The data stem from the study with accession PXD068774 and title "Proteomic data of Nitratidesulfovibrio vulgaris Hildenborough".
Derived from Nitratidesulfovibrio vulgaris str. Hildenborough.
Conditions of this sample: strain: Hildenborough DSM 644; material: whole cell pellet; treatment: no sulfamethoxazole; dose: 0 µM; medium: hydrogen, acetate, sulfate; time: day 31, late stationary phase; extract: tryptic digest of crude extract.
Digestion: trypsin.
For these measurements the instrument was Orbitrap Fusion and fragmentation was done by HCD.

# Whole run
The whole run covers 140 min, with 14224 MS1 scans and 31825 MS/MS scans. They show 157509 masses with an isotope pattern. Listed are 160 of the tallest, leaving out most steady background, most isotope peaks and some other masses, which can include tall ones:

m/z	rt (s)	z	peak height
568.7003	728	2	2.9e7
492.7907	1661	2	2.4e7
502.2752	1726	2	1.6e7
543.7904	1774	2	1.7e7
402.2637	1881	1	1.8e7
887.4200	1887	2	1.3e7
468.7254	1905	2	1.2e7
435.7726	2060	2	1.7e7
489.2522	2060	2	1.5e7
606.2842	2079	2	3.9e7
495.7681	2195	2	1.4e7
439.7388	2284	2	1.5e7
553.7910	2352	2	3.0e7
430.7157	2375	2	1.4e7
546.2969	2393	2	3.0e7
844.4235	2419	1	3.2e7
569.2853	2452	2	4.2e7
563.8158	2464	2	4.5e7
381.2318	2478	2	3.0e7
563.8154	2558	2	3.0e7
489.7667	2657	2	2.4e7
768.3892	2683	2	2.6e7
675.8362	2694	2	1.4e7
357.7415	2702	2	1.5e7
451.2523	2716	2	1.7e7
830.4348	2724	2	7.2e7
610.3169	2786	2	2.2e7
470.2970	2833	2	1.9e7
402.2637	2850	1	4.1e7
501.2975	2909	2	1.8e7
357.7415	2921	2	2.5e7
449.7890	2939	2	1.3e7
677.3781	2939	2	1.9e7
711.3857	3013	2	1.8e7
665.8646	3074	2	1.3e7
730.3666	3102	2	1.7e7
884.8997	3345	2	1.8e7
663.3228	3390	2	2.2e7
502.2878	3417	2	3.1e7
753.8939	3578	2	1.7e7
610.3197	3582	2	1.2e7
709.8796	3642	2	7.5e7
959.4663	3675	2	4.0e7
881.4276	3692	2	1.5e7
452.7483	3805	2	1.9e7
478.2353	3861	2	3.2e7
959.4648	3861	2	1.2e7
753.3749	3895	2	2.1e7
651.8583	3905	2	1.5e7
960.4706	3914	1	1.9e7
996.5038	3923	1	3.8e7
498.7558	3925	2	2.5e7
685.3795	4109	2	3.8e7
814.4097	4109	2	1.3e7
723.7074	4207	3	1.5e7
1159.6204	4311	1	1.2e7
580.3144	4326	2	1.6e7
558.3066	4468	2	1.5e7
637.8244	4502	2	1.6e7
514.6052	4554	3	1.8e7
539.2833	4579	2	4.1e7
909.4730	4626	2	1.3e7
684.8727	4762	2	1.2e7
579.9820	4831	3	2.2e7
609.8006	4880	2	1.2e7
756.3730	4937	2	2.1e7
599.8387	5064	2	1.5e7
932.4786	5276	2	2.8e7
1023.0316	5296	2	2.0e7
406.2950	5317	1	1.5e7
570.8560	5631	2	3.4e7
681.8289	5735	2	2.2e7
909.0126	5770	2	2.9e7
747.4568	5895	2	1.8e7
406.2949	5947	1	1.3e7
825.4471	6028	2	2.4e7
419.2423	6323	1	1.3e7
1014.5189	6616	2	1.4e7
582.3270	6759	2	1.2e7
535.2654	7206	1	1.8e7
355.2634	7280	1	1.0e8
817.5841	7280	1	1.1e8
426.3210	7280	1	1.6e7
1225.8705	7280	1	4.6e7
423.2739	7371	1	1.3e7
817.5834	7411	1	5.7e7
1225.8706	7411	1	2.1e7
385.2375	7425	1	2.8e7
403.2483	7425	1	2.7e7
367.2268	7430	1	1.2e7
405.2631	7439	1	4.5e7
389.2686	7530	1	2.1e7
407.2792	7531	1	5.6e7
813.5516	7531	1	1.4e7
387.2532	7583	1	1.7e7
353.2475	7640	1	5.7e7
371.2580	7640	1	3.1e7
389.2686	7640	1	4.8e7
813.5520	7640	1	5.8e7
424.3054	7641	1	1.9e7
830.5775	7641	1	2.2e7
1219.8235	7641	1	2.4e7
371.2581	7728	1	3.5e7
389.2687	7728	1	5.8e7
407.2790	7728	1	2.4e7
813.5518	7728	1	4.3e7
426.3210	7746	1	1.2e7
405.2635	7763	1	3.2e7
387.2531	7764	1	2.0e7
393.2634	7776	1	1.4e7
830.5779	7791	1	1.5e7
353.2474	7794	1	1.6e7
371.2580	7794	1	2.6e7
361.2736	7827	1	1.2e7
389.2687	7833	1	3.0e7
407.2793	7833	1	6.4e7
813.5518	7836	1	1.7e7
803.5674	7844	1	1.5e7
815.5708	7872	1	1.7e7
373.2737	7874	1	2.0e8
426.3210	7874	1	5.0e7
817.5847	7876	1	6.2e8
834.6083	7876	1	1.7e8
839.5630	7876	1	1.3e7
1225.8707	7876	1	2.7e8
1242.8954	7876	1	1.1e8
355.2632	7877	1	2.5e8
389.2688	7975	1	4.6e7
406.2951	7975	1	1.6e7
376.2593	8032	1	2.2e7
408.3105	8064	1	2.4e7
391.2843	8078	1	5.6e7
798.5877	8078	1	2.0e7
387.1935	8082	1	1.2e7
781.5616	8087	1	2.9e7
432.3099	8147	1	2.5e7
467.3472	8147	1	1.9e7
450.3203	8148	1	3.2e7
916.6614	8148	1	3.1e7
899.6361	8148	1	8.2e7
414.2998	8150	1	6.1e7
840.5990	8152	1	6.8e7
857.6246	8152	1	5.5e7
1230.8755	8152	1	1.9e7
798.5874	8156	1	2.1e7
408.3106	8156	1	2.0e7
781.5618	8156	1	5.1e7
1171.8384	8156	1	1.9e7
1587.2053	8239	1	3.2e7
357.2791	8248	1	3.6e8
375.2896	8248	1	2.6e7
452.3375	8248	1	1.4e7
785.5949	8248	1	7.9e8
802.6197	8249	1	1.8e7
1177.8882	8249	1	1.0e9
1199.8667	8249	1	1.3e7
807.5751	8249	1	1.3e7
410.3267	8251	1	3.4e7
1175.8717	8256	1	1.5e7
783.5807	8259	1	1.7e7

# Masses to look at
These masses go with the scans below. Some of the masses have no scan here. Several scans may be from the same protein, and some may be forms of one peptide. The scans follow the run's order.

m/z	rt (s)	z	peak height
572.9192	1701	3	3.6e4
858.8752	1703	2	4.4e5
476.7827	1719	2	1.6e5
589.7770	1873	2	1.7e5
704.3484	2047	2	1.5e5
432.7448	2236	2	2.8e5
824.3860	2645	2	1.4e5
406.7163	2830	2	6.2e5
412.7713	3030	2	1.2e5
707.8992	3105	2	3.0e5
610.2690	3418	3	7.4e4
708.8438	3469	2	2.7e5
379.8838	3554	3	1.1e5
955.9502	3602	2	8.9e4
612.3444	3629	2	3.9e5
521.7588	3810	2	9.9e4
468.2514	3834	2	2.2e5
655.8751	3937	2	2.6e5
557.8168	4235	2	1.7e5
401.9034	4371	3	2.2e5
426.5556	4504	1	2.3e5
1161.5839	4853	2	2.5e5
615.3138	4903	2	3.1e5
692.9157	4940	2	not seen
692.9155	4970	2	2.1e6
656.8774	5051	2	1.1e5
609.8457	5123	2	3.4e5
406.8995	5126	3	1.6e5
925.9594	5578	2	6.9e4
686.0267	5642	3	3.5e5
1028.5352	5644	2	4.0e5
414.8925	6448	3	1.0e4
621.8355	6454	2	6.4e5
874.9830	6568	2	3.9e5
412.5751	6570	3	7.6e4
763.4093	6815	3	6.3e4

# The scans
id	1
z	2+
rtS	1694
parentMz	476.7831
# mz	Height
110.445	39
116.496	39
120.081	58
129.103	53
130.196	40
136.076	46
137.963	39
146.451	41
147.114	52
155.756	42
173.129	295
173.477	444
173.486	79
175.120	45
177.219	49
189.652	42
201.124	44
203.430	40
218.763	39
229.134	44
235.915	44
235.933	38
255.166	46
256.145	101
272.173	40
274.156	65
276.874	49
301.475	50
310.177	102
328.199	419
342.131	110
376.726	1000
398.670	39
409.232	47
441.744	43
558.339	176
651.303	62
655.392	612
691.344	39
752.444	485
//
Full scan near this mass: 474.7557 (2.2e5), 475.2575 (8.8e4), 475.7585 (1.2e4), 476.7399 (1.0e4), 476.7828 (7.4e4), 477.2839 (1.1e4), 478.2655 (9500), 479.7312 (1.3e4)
Peak annotations:
y1 +R 175.120
y5 558.339
y6 +P 655.392
y6²⁺ 328.199
y7 +P 752.444
y7²⁺ 376.726
b2 +SL 201.124
a2 173.129
Ranking:
  SLPPAQAIR - 0.95

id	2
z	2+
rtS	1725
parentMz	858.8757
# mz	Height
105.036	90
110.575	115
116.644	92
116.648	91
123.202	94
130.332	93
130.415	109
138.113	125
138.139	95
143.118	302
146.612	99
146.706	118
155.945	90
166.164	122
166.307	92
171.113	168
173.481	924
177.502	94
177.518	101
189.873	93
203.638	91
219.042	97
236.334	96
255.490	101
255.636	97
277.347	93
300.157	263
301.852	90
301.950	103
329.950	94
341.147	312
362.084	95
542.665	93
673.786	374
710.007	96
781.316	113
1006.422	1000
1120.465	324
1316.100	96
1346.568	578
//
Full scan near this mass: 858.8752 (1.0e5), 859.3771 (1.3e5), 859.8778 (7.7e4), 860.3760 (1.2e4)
Peak annotations:
y7 781.316
y9 +PQ 1006.422
y10 +N 1120.465
y12 +PE 1346.568
y12²⁺ 673.786
b2 +GL 171.113
b3 +E 300.157
a2 143.118
int(PEN) 341.147
Ranking:
  GLEAPENPQSGC[Carbamidomethyl]AAC[Carbamidomethyl]R - 0.90

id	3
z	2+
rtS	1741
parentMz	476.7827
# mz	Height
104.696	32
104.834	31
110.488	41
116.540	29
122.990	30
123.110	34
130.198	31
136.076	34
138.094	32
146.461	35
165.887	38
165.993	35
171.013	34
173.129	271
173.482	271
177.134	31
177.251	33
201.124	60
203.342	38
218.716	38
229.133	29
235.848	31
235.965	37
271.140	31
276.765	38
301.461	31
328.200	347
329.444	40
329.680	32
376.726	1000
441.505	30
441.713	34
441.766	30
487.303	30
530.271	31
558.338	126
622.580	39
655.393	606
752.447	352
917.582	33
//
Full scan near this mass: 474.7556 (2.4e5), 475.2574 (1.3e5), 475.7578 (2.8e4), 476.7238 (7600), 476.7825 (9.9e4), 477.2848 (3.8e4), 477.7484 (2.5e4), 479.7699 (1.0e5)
Same precursor as scan 1. The peaks in common include scan 1's b2, y5, y6, y6²⁺, y7 and y7²⁺.
Peak annotations:
y4 487.303
y5 +A 558.338
y6 +P 655.393
y6²⁺ 328.200
y7 +P 752.447
y7²⁺ 376.726
b2 +SL 201.124
a2 173.129
int(AQA) 271.140
Ranking:
  SLPPAQAIR - 0.99

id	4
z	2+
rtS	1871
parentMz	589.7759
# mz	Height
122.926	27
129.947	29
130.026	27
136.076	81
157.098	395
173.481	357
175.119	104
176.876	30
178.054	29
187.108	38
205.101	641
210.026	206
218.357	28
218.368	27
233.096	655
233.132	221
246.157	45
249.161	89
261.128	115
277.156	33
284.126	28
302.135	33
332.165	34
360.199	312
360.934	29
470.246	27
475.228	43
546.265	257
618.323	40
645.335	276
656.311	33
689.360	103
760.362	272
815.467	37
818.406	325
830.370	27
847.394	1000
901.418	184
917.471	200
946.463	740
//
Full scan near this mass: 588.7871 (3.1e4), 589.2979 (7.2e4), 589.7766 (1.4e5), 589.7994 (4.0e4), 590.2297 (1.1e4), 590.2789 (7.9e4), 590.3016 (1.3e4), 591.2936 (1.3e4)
Peak annotations:
y1 +R 175.119
y2 +A 246.157
y3 +N 360.199
y4 +D 475.228
y5 +A 546.265
y6 +V 645.335
y7 +D 760.362
y8 +S 847.394
y9 +V 946.463
b2 +TM 233.096
b3 +V 332.165
y8-NH3 830.370
a2 205.101
int(VS) 187.108
int(VSD-H2O) 284.126
int(VSD) 302.135
Ranking:
  TMVSDVADNAR - 0.99
Probable second peptide in the scan: M[Oxidation]LVEASGEVAR (2+, m/z 589.30): b2 261.128, y6 618.323, y7 689.360, y8 818.406, y9 917.471

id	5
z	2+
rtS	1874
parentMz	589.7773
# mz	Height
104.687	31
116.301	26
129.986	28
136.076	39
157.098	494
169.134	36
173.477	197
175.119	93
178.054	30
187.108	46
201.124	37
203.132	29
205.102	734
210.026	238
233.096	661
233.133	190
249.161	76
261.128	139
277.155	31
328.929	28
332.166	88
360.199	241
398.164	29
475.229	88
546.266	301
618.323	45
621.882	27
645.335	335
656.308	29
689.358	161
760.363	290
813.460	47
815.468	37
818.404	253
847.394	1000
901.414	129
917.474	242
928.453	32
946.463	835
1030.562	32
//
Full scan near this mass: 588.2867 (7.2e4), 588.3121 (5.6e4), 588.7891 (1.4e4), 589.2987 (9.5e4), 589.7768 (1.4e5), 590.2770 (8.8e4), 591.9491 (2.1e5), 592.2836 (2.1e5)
Same precursor as scan 4 and at about the same time. Recurring here: scan 4's y1, y3, y4, y5, y6, y7, y8 and y9.
Peak annotations:
y1 +R 175.119
y3 +NA 360.199
y4 +D 475.229
y5 +A 546.266
y6 +V 645.335
y7 +D 760.363
y8 +S 847.394
y9 +V 946.463
b2 +TM 233.096
b3 +V 332.166
y9-H2O 928.453
a2 205.102
int(VS) 187.108
Ranking:
  TMVSDVADNAR - 0.99

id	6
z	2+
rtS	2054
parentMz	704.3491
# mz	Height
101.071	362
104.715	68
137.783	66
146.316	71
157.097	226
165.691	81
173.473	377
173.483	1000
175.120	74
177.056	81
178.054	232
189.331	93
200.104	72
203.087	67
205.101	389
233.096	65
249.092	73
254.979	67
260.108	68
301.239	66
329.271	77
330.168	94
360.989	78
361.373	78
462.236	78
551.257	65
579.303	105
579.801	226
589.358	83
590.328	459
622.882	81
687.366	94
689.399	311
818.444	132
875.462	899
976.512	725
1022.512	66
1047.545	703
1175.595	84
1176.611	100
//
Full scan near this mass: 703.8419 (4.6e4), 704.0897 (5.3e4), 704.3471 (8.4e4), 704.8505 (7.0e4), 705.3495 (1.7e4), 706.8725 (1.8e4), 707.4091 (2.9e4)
Peak annotations:
y1 +R 175.120
y6 590.328
y7 +V 689.399
y8 +E 818.444
y9 +G 875.462
y10 +T 976.512
y11 +A 1047.545
y12 +Q 1175.595
b2 +TM 233.096
y12-H2O²⁺ 579.303
y12-NH3²⁺ 579.801
a2 205.101
int(VG) 157.097
int(QA) 200.104
int(MQ) 260.108
immonium Q 101.071
Ranking:
  TMQATGEVGSAVTR - 0.99

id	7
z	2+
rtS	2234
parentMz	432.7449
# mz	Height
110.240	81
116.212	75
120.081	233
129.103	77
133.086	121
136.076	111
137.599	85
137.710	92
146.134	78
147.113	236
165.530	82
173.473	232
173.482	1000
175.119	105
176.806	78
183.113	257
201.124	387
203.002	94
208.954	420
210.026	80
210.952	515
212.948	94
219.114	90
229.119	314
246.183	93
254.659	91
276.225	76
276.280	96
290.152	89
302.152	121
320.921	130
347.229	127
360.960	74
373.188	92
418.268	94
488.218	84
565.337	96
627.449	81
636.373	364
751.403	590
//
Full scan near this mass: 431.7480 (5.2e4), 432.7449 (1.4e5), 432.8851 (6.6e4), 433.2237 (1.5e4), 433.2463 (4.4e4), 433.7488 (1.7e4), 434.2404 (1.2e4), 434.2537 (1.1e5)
Peak annotations:
y1 +K 147.113
y2 +V 246.183
y3 +T 347.229
y4 +A 418.268
y5 +F 565.337
y6 +A 636.373
y7 +D 751.403
b2 +LD 229.119
y1-H2O 129.103
a2 201.124
int(AFA) 290.152
immonium F 120.081
Ranking:
  LDAFATVK - 0.99

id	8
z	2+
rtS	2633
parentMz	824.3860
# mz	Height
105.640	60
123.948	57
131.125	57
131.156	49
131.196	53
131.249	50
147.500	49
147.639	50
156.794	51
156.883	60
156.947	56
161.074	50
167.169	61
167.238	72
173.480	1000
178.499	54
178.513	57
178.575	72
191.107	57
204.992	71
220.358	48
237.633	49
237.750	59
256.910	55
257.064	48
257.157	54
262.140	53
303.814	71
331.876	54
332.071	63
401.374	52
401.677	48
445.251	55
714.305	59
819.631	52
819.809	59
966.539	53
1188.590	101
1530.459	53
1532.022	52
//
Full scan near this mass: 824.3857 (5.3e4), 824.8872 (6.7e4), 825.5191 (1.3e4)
Peak annotations:
y2 +DK 262.140
y12 1188.590
a2 161.074
Ranking:
  GMEAADSAQAAQAALDK - 0.60

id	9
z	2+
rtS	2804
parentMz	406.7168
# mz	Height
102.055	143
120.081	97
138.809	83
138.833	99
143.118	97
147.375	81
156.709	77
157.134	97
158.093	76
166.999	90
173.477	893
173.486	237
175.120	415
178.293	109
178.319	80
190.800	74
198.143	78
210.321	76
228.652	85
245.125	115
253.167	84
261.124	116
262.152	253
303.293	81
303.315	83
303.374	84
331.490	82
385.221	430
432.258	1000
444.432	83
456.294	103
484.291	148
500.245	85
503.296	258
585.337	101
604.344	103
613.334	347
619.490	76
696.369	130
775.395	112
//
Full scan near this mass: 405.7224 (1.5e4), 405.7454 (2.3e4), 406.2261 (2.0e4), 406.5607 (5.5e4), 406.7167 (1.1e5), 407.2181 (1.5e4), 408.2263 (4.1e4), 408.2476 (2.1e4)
Peak annotations: no assignments
Ranking: no confident match

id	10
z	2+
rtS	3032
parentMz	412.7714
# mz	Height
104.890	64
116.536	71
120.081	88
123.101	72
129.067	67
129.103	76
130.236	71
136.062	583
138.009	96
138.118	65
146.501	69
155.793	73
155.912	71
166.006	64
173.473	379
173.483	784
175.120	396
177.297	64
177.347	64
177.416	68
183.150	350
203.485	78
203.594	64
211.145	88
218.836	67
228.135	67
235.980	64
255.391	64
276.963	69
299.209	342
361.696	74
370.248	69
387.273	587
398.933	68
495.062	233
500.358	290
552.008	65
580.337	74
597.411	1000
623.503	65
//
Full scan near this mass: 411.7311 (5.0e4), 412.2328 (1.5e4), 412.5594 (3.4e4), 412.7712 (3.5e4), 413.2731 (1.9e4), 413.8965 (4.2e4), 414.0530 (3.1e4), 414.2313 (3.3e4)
Peak annotations:
y1 +R 175.120
y3 +LV 387.273
y4 +I 500.358
y5 +P 597.411
y5²⁺ 299.209
b2 +AG 129.067
b3 +V 228.135
y3-NH3 370.248
Ranking:
  AGVPILVR - 0.95

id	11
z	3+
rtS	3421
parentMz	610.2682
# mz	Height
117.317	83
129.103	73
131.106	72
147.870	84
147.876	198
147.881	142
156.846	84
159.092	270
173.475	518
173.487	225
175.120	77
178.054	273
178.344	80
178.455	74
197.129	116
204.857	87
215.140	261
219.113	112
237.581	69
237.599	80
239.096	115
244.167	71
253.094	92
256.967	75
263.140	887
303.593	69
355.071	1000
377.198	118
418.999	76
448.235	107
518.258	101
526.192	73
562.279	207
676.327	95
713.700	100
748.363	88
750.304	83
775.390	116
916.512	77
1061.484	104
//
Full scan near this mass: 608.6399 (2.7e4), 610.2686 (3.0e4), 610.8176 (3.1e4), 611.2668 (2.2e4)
Peak annotations:
y1 +R 175.120
y3 +AM 377.198
y4 +A 448.235
y5 +N 562.279
y6 +W 748.363
y9 +PTD 1061.484
b7-H2O 750.304
a2 215.140
immonium W 159.092
Ranking:
  EIDASHDPTDWNAAMR - 0.90

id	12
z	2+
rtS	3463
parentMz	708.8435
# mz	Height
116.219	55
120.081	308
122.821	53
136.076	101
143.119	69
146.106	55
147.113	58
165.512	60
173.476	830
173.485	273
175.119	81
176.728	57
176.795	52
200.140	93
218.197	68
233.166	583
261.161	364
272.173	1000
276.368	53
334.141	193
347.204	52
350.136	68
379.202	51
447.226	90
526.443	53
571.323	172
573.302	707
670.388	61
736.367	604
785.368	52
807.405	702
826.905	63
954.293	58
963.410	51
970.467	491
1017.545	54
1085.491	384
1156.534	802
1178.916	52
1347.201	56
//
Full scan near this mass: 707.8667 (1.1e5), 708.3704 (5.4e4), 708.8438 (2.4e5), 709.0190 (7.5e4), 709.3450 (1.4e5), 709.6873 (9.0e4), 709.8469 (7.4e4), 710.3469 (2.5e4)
Peak annotations:
y1 +R 175.119
y3 +AT 347.204
y5 +PE 573.302
y6 +Y 736.367
y7 +A 807.405
y8 +Y 970.467
y9 +D 1085.491
y10 +A 1156.534
b2 +LF 261.161
b4 +AD 447.226
a2 233.166
int(FAD) 334.141
int(ADY) 350.136
immonium F 120.081
immonium Y 136.076
Ranking:
  LFADYAYPEATR - 0.99

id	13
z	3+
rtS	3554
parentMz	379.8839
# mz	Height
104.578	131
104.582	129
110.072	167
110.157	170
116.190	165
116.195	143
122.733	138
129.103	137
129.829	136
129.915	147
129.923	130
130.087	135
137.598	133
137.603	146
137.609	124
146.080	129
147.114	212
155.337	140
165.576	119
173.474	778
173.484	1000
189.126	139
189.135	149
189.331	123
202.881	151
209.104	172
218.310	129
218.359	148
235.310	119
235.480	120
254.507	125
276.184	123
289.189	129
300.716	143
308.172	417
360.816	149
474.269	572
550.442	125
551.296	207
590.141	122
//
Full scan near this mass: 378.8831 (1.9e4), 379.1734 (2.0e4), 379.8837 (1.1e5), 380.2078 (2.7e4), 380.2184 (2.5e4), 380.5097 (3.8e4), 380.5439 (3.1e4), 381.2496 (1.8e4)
Peak annotations:
y1 +K 147.114
y3 +AA 289.189
y5 +GQ 474.269
b3 +VAH 308.172
b6 +VSG 551.296
y1-H2O 129.103
y1-NH3 130.087
immonium H 110.072
Ranking:
  VAHVSGIGQAAK - 0.90

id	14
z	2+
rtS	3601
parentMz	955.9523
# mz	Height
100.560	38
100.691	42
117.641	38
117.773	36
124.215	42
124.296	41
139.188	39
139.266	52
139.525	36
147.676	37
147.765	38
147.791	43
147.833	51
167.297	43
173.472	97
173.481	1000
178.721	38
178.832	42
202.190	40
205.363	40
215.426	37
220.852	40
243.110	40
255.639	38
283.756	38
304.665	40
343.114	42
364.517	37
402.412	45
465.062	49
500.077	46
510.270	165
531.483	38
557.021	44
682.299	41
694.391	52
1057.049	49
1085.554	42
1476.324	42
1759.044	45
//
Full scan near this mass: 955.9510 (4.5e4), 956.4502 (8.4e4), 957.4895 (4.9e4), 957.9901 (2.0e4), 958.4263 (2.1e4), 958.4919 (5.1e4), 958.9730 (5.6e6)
Peak annotations:
y2 +HS 243.110
y5 +PVA 510.270
y7 +AL 694.391
Ranking:
  LGDAEGGGC[Carbamidomethyl]EATVALPVAHS - 0.60

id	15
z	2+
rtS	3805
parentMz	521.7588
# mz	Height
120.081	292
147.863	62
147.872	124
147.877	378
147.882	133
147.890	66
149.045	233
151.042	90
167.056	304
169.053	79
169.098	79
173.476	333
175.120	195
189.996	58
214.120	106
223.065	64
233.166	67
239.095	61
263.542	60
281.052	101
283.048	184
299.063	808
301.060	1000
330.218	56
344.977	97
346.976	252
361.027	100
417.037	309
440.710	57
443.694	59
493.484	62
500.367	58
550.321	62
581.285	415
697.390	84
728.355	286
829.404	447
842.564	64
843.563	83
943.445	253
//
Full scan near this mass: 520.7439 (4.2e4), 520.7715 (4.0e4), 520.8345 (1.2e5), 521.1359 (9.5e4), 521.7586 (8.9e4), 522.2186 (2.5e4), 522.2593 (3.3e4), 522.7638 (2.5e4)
Peak annotations:
y1 +R 175.120
y4 +GWY 581.285
y5 +F 728.355
y6 +T 829.404
y7 +N 943.445
b2 +VN 214.120
immonium F 120.081
Ranking:
  VNTFGWYR - 0.99

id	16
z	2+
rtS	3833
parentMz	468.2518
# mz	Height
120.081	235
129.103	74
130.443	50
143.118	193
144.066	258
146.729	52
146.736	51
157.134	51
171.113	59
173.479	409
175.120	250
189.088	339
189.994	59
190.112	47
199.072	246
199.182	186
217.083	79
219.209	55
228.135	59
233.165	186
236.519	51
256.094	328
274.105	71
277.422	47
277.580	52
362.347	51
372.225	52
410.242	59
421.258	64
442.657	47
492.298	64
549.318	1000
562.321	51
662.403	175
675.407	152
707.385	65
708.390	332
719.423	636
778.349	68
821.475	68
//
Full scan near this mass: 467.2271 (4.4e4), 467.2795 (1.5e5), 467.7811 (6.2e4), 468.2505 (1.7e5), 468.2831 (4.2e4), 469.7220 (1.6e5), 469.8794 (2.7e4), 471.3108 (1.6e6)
Peak annotations:
y1 +R 175.120
y3 +VF 421.258
y4 +A 492.298
y5 +G 549.318
y6 +L 662.403
y7 +G 719.423
b2 +DT 217.083
b3 +G 274.105
b2-H2O 199.072
b3-H2O 256.094
a2 189.088
int(GL-CO) 143.118
int(GL) 171.113
int(GLG) 228.135
immonium F 120.081
Ranking:
  DTGLGAVFR - 0.99

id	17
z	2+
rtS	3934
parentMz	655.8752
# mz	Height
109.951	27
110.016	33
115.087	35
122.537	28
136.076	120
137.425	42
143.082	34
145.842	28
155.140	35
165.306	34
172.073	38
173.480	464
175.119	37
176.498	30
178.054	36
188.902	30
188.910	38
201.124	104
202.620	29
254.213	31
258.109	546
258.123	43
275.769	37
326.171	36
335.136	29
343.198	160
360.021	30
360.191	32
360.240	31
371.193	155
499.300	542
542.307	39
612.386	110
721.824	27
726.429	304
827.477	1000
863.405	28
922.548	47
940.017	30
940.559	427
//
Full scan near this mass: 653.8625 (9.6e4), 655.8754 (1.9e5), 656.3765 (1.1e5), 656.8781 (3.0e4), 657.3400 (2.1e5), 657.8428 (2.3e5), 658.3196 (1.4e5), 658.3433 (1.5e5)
Peak annotations:
y1 +R 175.119
y5 499.300
y6 +L 612.386
y7 +N 726.429
y8 +T 827.477
y9 +L 940.559
b2 +AA 143.082
b3 +D 258.109
b4 +L 371.193
y9-H2O 922.548
a2 115.087
a4 343.198
Ranking:
  AADLLTNLPAGVR - 0.99

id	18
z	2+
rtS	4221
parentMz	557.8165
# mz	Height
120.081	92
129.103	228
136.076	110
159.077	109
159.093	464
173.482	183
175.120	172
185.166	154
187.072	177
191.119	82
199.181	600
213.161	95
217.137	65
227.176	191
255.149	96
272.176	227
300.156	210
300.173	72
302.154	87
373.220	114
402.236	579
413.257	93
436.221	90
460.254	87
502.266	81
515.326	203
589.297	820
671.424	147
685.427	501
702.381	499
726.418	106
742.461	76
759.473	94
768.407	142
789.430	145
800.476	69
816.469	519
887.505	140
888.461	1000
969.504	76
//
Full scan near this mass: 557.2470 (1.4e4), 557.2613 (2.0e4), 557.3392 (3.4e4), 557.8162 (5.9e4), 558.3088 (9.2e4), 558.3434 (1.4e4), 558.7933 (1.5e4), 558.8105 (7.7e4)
Peak annotations:
y1 +R 175.120
y2 +P 272.176
y3 +T 373.220
y4 +E 502.266
y5 +S 589.297
y6 +L 702.381
y7 +W 888.461
b2 +LI 227.176
b3 +W 413.257
y2-NH3 255.149
y7-NH3²⁺ 436.221
a2 199.181
int(IW) 300.173
immonium W 159.093
Ranking:
  LIWLSETPR - 0.99

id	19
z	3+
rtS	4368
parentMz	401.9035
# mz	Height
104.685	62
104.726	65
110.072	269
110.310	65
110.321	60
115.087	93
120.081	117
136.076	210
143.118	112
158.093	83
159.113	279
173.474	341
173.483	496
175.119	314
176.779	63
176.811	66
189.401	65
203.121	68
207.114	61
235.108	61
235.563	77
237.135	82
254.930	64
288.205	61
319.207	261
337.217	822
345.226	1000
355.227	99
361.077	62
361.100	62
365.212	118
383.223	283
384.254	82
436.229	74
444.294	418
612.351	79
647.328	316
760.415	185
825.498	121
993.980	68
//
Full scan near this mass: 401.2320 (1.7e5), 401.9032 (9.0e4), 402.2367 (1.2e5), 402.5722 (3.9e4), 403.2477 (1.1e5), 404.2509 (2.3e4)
Peak annotations:
y1 +R 175.119
y2 +L 288.205
y3 +G 345.226
y4 +V 444.294
y8 825.498
b5 436.229
b7 +PN 647.328
b8 +L 760.415
y1-NH3 158.093
a2 115.087
int(VH) 237.135
immonium H 110.072
Ranking:
  AAVHGPNLVGLR - 0.99

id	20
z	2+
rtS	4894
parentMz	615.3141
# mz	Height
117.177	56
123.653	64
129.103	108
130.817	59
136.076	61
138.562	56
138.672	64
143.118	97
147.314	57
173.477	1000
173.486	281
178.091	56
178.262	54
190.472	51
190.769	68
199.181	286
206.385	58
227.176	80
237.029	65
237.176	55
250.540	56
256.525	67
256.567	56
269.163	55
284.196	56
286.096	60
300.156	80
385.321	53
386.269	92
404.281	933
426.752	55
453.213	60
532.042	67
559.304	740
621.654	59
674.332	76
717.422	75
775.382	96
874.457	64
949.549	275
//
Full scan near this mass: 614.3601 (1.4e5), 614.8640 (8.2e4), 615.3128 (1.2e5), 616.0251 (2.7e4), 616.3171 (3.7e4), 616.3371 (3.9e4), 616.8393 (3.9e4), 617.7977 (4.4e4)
Peak annotations:
y6 674.332
b3 +GIL 284.196
a2 143.118
Ranking:
  GILSANRGQQDA - 0.60

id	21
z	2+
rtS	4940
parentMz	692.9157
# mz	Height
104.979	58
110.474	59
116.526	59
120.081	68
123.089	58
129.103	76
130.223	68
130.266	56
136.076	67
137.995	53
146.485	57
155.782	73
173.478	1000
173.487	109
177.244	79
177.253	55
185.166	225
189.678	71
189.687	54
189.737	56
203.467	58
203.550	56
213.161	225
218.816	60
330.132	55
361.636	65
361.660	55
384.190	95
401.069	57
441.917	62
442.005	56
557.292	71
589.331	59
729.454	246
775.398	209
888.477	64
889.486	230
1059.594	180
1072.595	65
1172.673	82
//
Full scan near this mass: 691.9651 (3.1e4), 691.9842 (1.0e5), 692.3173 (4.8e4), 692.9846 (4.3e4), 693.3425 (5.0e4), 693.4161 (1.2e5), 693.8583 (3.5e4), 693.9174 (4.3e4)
Peak annotations:
y7 729.454
y8 +C[Carbamidomethyl] 889.486
y10 +GL 1059.594
y11 +L 1172.673
b2 +LV 213.161
y1-H2O 129.103
a2 185.166
Ranking:
  LVLGLC[Carbamidomethyl]PTLAVTK - 0.90

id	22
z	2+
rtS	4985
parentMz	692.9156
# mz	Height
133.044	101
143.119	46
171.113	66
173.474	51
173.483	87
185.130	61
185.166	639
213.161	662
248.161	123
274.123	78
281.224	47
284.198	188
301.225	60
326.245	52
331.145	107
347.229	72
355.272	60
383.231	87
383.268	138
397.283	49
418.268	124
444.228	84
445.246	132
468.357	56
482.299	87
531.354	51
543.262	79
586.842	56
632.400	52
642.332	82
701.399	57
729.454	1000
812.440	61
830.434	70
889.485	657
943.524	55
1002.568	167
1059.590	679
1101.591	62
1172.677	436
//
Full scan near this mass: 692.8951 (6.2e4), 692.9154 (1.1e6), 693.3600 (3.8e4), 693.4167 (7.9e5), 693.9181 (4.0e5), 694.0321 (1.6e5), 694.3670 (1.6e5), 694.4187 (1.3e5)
The same precursor as scan 21. Recurring here: scan 21's b2, y7, y8, y10 and y11.
Peak annotations:
y2 +TK 248.161
y3 +V 347.229
y4 +A 418.268
y5 +L 531.354
y6 +T 632.400
y7 +P 729.454
y8 +C[Carbamidomethyl] 889.485
y8²⁺ 445.246
y9 +L 1002.568
y10 +G 1059.590
y11 +L 1172.677
y11²⁺ 586.842
b2 +LV 213.161
b3 +L 326.245
b4 +G 383.268
a2 185.166
a4 355.272
int(LG-CO) 143.119
int(LG) 171.113
int(LC[Carbamidomethyl]) 274.123
int(GLC[Carbamidomethyl]) 331.145
int(PTLA) 383.231
int(LGLC[Carbamidomethyl]) 444.228
int(PTLAV) 482.299
immonium C(cam) 133.044
Ranking:
  LVLGLC[Carbamidomethyl]PTLAVTK - 0.99
Probable second peptide in the scan: LAVSALEAGVDALR (2+, m/z 692.89): b2 185.130, b3 284.198, y7 701.399, y9 943.524, y11 1101.591

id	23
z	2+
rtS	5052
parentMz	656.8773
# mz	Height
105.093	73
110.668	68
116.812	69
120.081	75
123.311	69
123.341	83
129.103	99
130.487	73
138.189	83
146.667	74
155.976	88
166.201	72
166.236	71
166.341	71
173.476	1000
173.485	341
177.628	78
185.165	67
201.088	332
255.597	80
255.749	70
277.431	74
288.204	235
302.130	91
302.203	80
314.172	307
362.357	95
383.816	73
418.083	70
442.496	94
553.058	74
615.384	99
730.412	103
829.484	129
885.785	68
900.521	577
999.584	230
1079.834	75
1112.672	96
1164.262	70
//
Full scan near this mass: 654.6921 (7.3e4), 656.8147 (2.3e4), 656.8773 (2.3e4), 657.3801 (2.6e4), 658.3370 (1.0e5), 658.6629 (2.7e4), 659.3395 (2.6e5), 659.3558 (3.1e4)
Peak annotations:
y2 +LR 288.204
y5 +LVD 615.384
y6 +D 730.412
y7 +V 829.484
y8 +A 900.521
y9 +V 999.584
y10 +L 1112.672
b2 +AE 201.088
b3 +L 314.172
Ranking:
  AELVAVDLVDLR - 0.99

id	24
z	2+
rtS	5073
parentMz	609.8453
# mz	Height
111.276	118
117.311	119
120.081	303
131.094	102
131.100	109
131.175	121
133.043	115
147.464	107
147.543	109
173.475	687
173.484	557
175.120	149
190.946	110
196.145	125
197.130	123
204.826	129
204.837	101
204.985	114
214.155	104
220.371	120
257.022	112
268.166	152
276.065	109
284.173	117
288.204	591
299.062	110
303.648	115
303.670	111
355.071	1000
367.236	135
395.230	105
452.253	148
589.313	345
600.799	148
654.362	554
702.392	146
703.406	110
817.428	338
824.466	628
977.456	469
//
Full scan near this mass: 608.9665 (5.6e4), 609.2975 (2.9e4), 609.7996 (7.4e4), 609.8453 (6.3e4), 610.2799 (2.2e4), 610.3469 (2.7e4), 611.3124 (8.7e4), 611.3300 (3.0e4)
Peak annotations:
y2 +HK 284.173
y6 654.362
y8 +GL 824.466
b4 395.230
b5 +G 452.253
a3 268.166
a4 367.236
Ranking:
  [Gln->pyro-Glu]-QAIVGLGLEAHK - 0.90

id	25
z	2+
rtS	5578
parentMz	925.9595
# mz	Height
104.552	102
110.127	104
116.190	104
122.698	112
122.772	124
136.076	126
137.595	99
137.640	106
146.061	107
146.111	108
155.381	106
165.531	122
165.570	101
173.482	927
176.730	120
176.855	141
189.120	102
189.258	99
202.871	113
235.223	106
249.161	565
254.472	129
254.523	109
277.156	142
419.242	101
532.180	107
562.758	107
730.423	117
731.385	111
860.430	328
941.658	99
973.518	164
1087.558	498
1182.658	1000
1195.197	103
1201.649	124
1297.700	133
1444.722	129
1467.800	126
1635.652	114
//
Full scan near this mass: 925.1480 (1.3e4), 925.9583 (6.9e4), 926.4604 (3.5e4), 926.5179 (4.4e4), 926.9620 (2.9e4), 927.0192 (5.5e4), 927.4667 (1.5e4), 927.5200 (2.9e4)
Peak annotations:
y3 +PFR 419.242
y7 731.385
y8 +E 860.430
y9 +L 973.518
y10 +N 1087.558
b2 +YI 277.156
a2 249.161
immonium Y 136.076
Ranking:
  YIMDQLNLESGPAPFR - 0.90

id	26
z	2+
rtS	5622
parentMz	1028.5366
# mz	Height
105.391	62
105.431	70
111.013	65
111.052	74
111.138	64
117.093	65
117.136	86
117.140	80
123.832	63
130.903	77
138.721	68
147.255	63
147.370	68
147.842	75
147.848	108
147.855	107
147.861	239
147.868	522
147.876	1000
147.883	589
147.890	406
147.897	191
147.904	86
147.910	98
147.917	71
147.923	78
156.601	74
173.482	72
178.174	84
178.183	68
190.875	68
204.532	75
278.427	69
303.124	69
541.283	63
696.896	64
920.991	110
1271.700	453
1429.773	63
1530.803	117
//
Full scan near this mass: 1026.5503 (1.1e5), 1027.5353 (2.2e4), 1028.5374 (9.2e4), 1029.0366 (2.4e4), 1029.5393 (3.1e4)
Peak annotations:
y12 1271.700
y14 +SA 1429.773
y15 +T 1530.803
y19²⁺ 920.991
Ranking:
  SQPGGVTSAPFNPVAVAVAMR - 0.60

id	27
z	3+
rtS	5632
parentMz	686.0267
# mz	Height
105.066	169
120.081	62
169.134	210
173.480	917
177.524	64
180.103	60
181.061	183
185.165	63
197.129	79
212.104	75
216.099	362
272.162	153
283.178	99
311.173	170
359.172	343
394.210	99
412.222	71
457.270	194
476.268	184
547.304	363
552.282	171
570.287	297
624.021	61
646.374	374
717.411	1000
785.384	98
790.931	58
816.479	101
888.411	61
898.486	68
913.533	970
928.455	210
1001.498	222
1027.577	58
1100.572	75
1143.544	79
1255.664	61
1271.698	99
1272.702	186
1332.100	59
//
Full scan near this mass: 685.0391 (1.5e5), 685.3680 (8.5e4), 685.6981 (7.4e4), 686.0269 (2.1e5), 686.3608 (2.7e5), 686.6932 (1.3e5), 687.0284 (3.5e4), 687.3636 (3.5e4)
Peak annotations:
y4 476.268
y5 +A 547.304
y6 +V 646.374
y7 +A 717.411
y8 +V 816.479
y9 +P 913.533
y9²⁺ 457.270
y10 +N 1027.577
y12 +PF 1271.698
b2 +SQ 216.099
b9 785.384
b12 +PFN 1143.544
int(PV-CO) 169.134
int(PV) 197.129
int(NP) 212.104
int(NPV) 311.173
int(PFN) 359.172
int(PGGVT) 412.222
immonium F 120.081
Ranking:
  SQPGGVTSAPFNPVAVAVAMR - 0.90

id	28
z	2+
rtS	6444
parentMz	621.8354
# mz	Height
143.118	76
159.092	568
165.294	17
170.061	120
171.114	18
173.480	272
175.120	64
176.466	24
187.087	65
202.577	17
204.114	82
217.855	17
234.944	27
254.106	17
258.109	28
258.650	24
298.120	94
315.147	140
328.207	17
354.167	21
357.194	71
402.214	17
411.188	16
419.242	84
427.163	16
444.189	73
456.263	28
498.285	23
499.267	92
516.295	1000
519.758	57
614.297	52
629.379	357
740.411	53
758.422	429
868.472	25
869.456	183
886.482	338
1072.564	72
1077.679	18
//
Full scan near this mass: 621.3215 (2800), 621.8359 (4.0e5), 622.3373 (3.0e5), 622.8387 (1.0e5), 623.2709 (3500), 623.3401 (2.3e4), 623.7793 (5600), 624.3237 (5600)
Peak annotations:
y1 +R 175.120
y3 +PF 419.242
y4 +P 516.295
y5 +L 629.379
y6 +E 758.422
y7 +Q 886.482
y8 +W 1072.564
b2 +GL 171.114
b3 +W 357.194
b5 +QE 614.297
y3-NH3 402.214
y4-H2O 498.285
y4-NH3 499.267
y6-H2O 740.411
y7-H2O 868.472
y7-NH3 869.456
a2 143.118
int(QE) 258.109
int(WQ) 315.147
int(WQE) 444.189
immonium W 159.092
Ranking:
  GLWQELPPFR - 0.99

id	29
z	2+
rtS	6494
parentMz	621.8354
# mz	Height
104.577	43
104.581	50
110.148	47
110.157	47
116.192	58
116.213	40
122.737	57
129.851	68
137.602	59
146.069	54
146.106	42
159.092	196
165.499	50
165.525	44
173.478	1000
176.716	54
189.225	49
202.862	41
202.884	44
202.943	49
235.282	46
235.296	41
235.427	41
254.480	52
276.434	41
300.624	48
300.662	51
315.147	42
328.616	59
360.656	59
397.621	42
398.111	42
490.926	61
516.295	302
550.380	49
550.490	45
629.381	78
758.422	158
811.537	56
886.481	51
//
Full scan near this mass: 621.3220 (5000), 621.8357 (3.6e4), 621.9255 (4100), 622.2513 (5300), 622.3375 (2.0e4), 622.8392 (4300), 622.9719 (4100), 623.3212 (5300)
Same precursor as scan 28. Recurring here: that scan's y4, y5, y6 and y7.
Peak annotations:
y4 516.295
y5 +L 629.381
y6 +E 758.422
y7 +Q 886.481
immonium W 159.092
Ranking:
  GLWQELPPFR - 0.90

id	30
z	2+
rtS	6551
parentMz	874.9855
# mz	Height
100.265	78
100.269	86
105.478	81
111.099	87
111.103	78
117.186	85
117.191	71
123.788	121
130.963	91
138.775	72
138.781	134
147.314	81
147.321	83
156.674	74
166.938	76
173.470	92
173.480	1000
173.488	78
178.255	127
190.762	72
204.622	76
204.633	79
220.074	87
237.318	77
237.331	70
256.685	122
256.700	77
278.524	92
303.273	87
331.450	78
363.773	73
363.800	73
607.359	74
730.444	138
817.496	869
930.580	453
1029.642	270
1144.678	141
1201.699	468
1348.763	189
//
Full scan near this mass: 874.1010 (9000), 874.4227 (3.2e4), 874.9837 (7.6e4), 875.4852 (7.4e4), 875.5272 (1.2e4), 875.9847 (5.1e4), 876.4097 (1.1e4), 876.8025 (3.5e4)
Peak annotations:
y5 607.359
y7 +PI 817.496
y8 +L 930.580
y9 +V 1029.642
y10 +D 1144.678
y11 +G 1201.699
y12 +F 1348.763
Ranking:
  IADTFGDVLPIGVIYR - 0.90

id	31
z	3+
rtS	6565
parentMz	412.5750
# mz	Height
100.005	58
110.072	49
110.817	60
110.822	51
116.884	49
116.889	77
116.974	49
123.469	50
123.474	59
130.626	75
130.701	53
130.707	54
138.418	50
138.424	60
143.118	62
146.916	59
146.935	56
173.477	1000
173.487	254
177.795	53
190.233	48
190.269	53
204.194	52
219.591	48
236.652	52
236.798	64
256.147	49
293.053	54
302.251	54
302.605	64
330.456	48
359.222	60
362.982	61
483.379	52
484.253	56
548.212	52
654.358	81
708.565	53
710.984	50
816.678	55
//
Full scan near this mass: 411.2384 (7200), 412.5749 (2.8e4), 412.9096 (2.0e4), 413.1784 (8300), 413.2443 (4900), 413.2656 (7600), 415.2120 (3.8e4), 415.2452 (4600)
Peak annotations:
y4 484.253
y6 +GL 654.358
immonium H 110.072
Ranking:
  QAIVGLGLEAHK - 0.60

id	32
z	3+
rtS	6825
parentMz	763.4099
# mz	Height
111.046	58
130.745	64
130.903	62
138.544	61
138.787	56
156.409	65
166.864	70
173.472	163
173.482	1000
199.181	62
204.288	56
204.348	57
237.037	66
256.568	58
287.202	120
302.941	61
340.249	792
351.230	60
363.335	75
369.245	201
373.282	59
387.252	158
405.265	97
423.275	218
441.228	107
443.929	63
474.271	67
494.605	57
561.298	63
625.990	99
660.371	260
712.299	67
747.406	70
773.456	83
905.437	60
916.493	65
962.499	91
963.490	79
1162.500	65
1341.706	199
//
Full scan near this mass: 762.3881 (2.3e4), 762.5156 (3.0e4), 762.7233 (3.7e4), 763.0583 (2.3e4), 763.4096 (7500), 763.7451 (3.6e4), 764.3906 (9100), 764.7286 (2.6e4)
Peak annotations:
y4 474.271
y6 +SV 660.371
y7 +L 773.456
y13 1341.706
Ranking:
  LGATDFLTKPVGDEALSVALDR - 0.60

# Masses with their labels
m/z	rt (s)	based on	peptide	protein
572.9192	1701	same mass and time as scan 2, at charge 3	GLEAPENPQSGC[Carbamidomethyl]AAC[Carbamidomethyl]R	rnfE
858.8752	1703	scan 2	GLEAPENPQSGC[Carbamidomethyl]AAC[Carbamidomethyl]R	rnfE
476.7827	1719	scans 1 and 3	SLPPAQAIR	porB
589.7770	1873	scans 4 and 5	TMVSDVADNAR	dcrH
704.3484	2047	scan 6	TMQATGEVGSAVTR	dcrH
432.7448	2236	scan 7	LDAFATVK	lpxA
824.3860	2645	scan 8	GMEAADSAQAAQAALDK (uncertain)	dcrH, if the peptide is right
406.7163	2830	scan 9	not assigned	-
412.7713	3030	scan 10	AGVPILVR	BFN domain-containing protein (Q72DE6)
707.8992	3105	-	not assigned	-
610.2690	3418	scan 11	EIDASHDPTDWNAAMR	porB
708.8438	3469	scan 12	LFADYAYPEATR	dcrH
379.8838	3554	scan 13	VAHVSGIGQAAK	porB
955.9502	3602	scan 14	LGDAEGGGC[Carbamidomethyl]EATVALPVAHS (uncertain)	histidine kinase (Q72FE3), if the peptide is right
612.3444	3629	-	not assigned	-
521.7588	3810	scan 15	VNTFGWYR	porB
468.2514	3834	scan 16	DTGLGAVFR	dcrH
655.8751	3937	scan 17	AADLLTNLPAGVR	fliG
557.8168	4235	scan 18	LIWLSETPR	lpxA
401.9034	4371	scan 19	AAVHGPNLVGLR	lpxA
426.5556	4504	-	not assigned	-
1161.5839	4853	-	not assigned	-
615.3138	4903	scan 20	GILSANRGQQDA (uncertain)	lpxA, if the peptide is right
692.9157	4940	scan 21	LVLGLC[Carbamidomethyl]PTLAVTK	rnfE
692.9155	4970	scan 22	LVLGLC[Carbamidomethyl]PTLAVTK	rnfE
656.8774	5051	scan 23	AELVAVDLVDLR	BFN domain-containing protein (Q72DE6)
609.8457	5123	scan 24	[Gln->pyro-Glu]-QAIVGLGLEAHK	porB
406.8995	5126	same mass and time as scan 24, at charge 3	[Gln->pyro-Glu]-QAIVGLGLEAHK	porB
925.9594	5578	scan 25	YIMDQLNLESGPAPFR	fliG
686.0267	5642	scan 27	SQPGGVTSAPFNPVAVAVAMR	porB
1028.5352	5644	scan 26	SQPGGVTSAPFNPVAVAVAMR (uncertain)	porB, if the peptide is right
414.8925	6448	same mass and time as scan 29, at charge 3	GLWQELPPFR	rnfE
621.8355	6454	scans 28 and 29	GLWQELPPFR	rnfE
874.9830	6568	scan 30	IADTFGDVLPIGVIYR	porB
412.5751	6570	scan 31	QAIVGLGLEAHK (uncertain)	porB, if the peptide is right
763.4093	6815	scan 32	LGATDFLTKPVGDEALSVALDR (uncertain)	histidine kinase (Q72FE3), if the peptide is right

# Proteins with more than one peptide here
- Scans 1, 3, 11, 13, 15, 24, 27 and 30: 7 peptides of Pyruvate ferredoxin oxidoreductase, beta subunit (porB, Q72BR4). These scans cover residues 30-53, 70-78, 142-162, 205-212 and 217-248 of its 284 residues. Scans 26 and 31 may belong here too.
- Scans 2, 21, 22, 28 and 29: 3 peptides of Ion-translocating oxidoreductase complex subunit E (rnfE, Q727R0). These scans cover residues 11-33 and 202-217 of its 223 residues.
- Scans 4, 5, 6, 12 and 16: 4 peptides of Methyl-accepting chemotaxis protein DcrH (dcrH, Q726F3). These scans cover residues 241-249, 585-595, 695-708 and 893-904 of its 963 residues. Scan 8 may belong here too.
- Scans 7, 18 and 19: 3 peptides of Acyl-[acyl-carrier-protein]--UDP-N-acetylglucosamine O-acyltransferase (lpxA, Q729I3). These scans cover residues 41-48, 189-200 and 218-226 of its 267 residues. Scan 20 may belong here too.
- Scans 10 and 23: 2 peptides of BFN domain-containing protein (DVU_0983, Q72DE6). These scans cover residues 70-81 and 114-121 of its 181 residues.
- Scans 17 and 25: 2 peptides of Flagellar motor switch protein FliG (fliG, Q72FA2). These scans cover residues 98-113 and 147-159 of its 338 residues.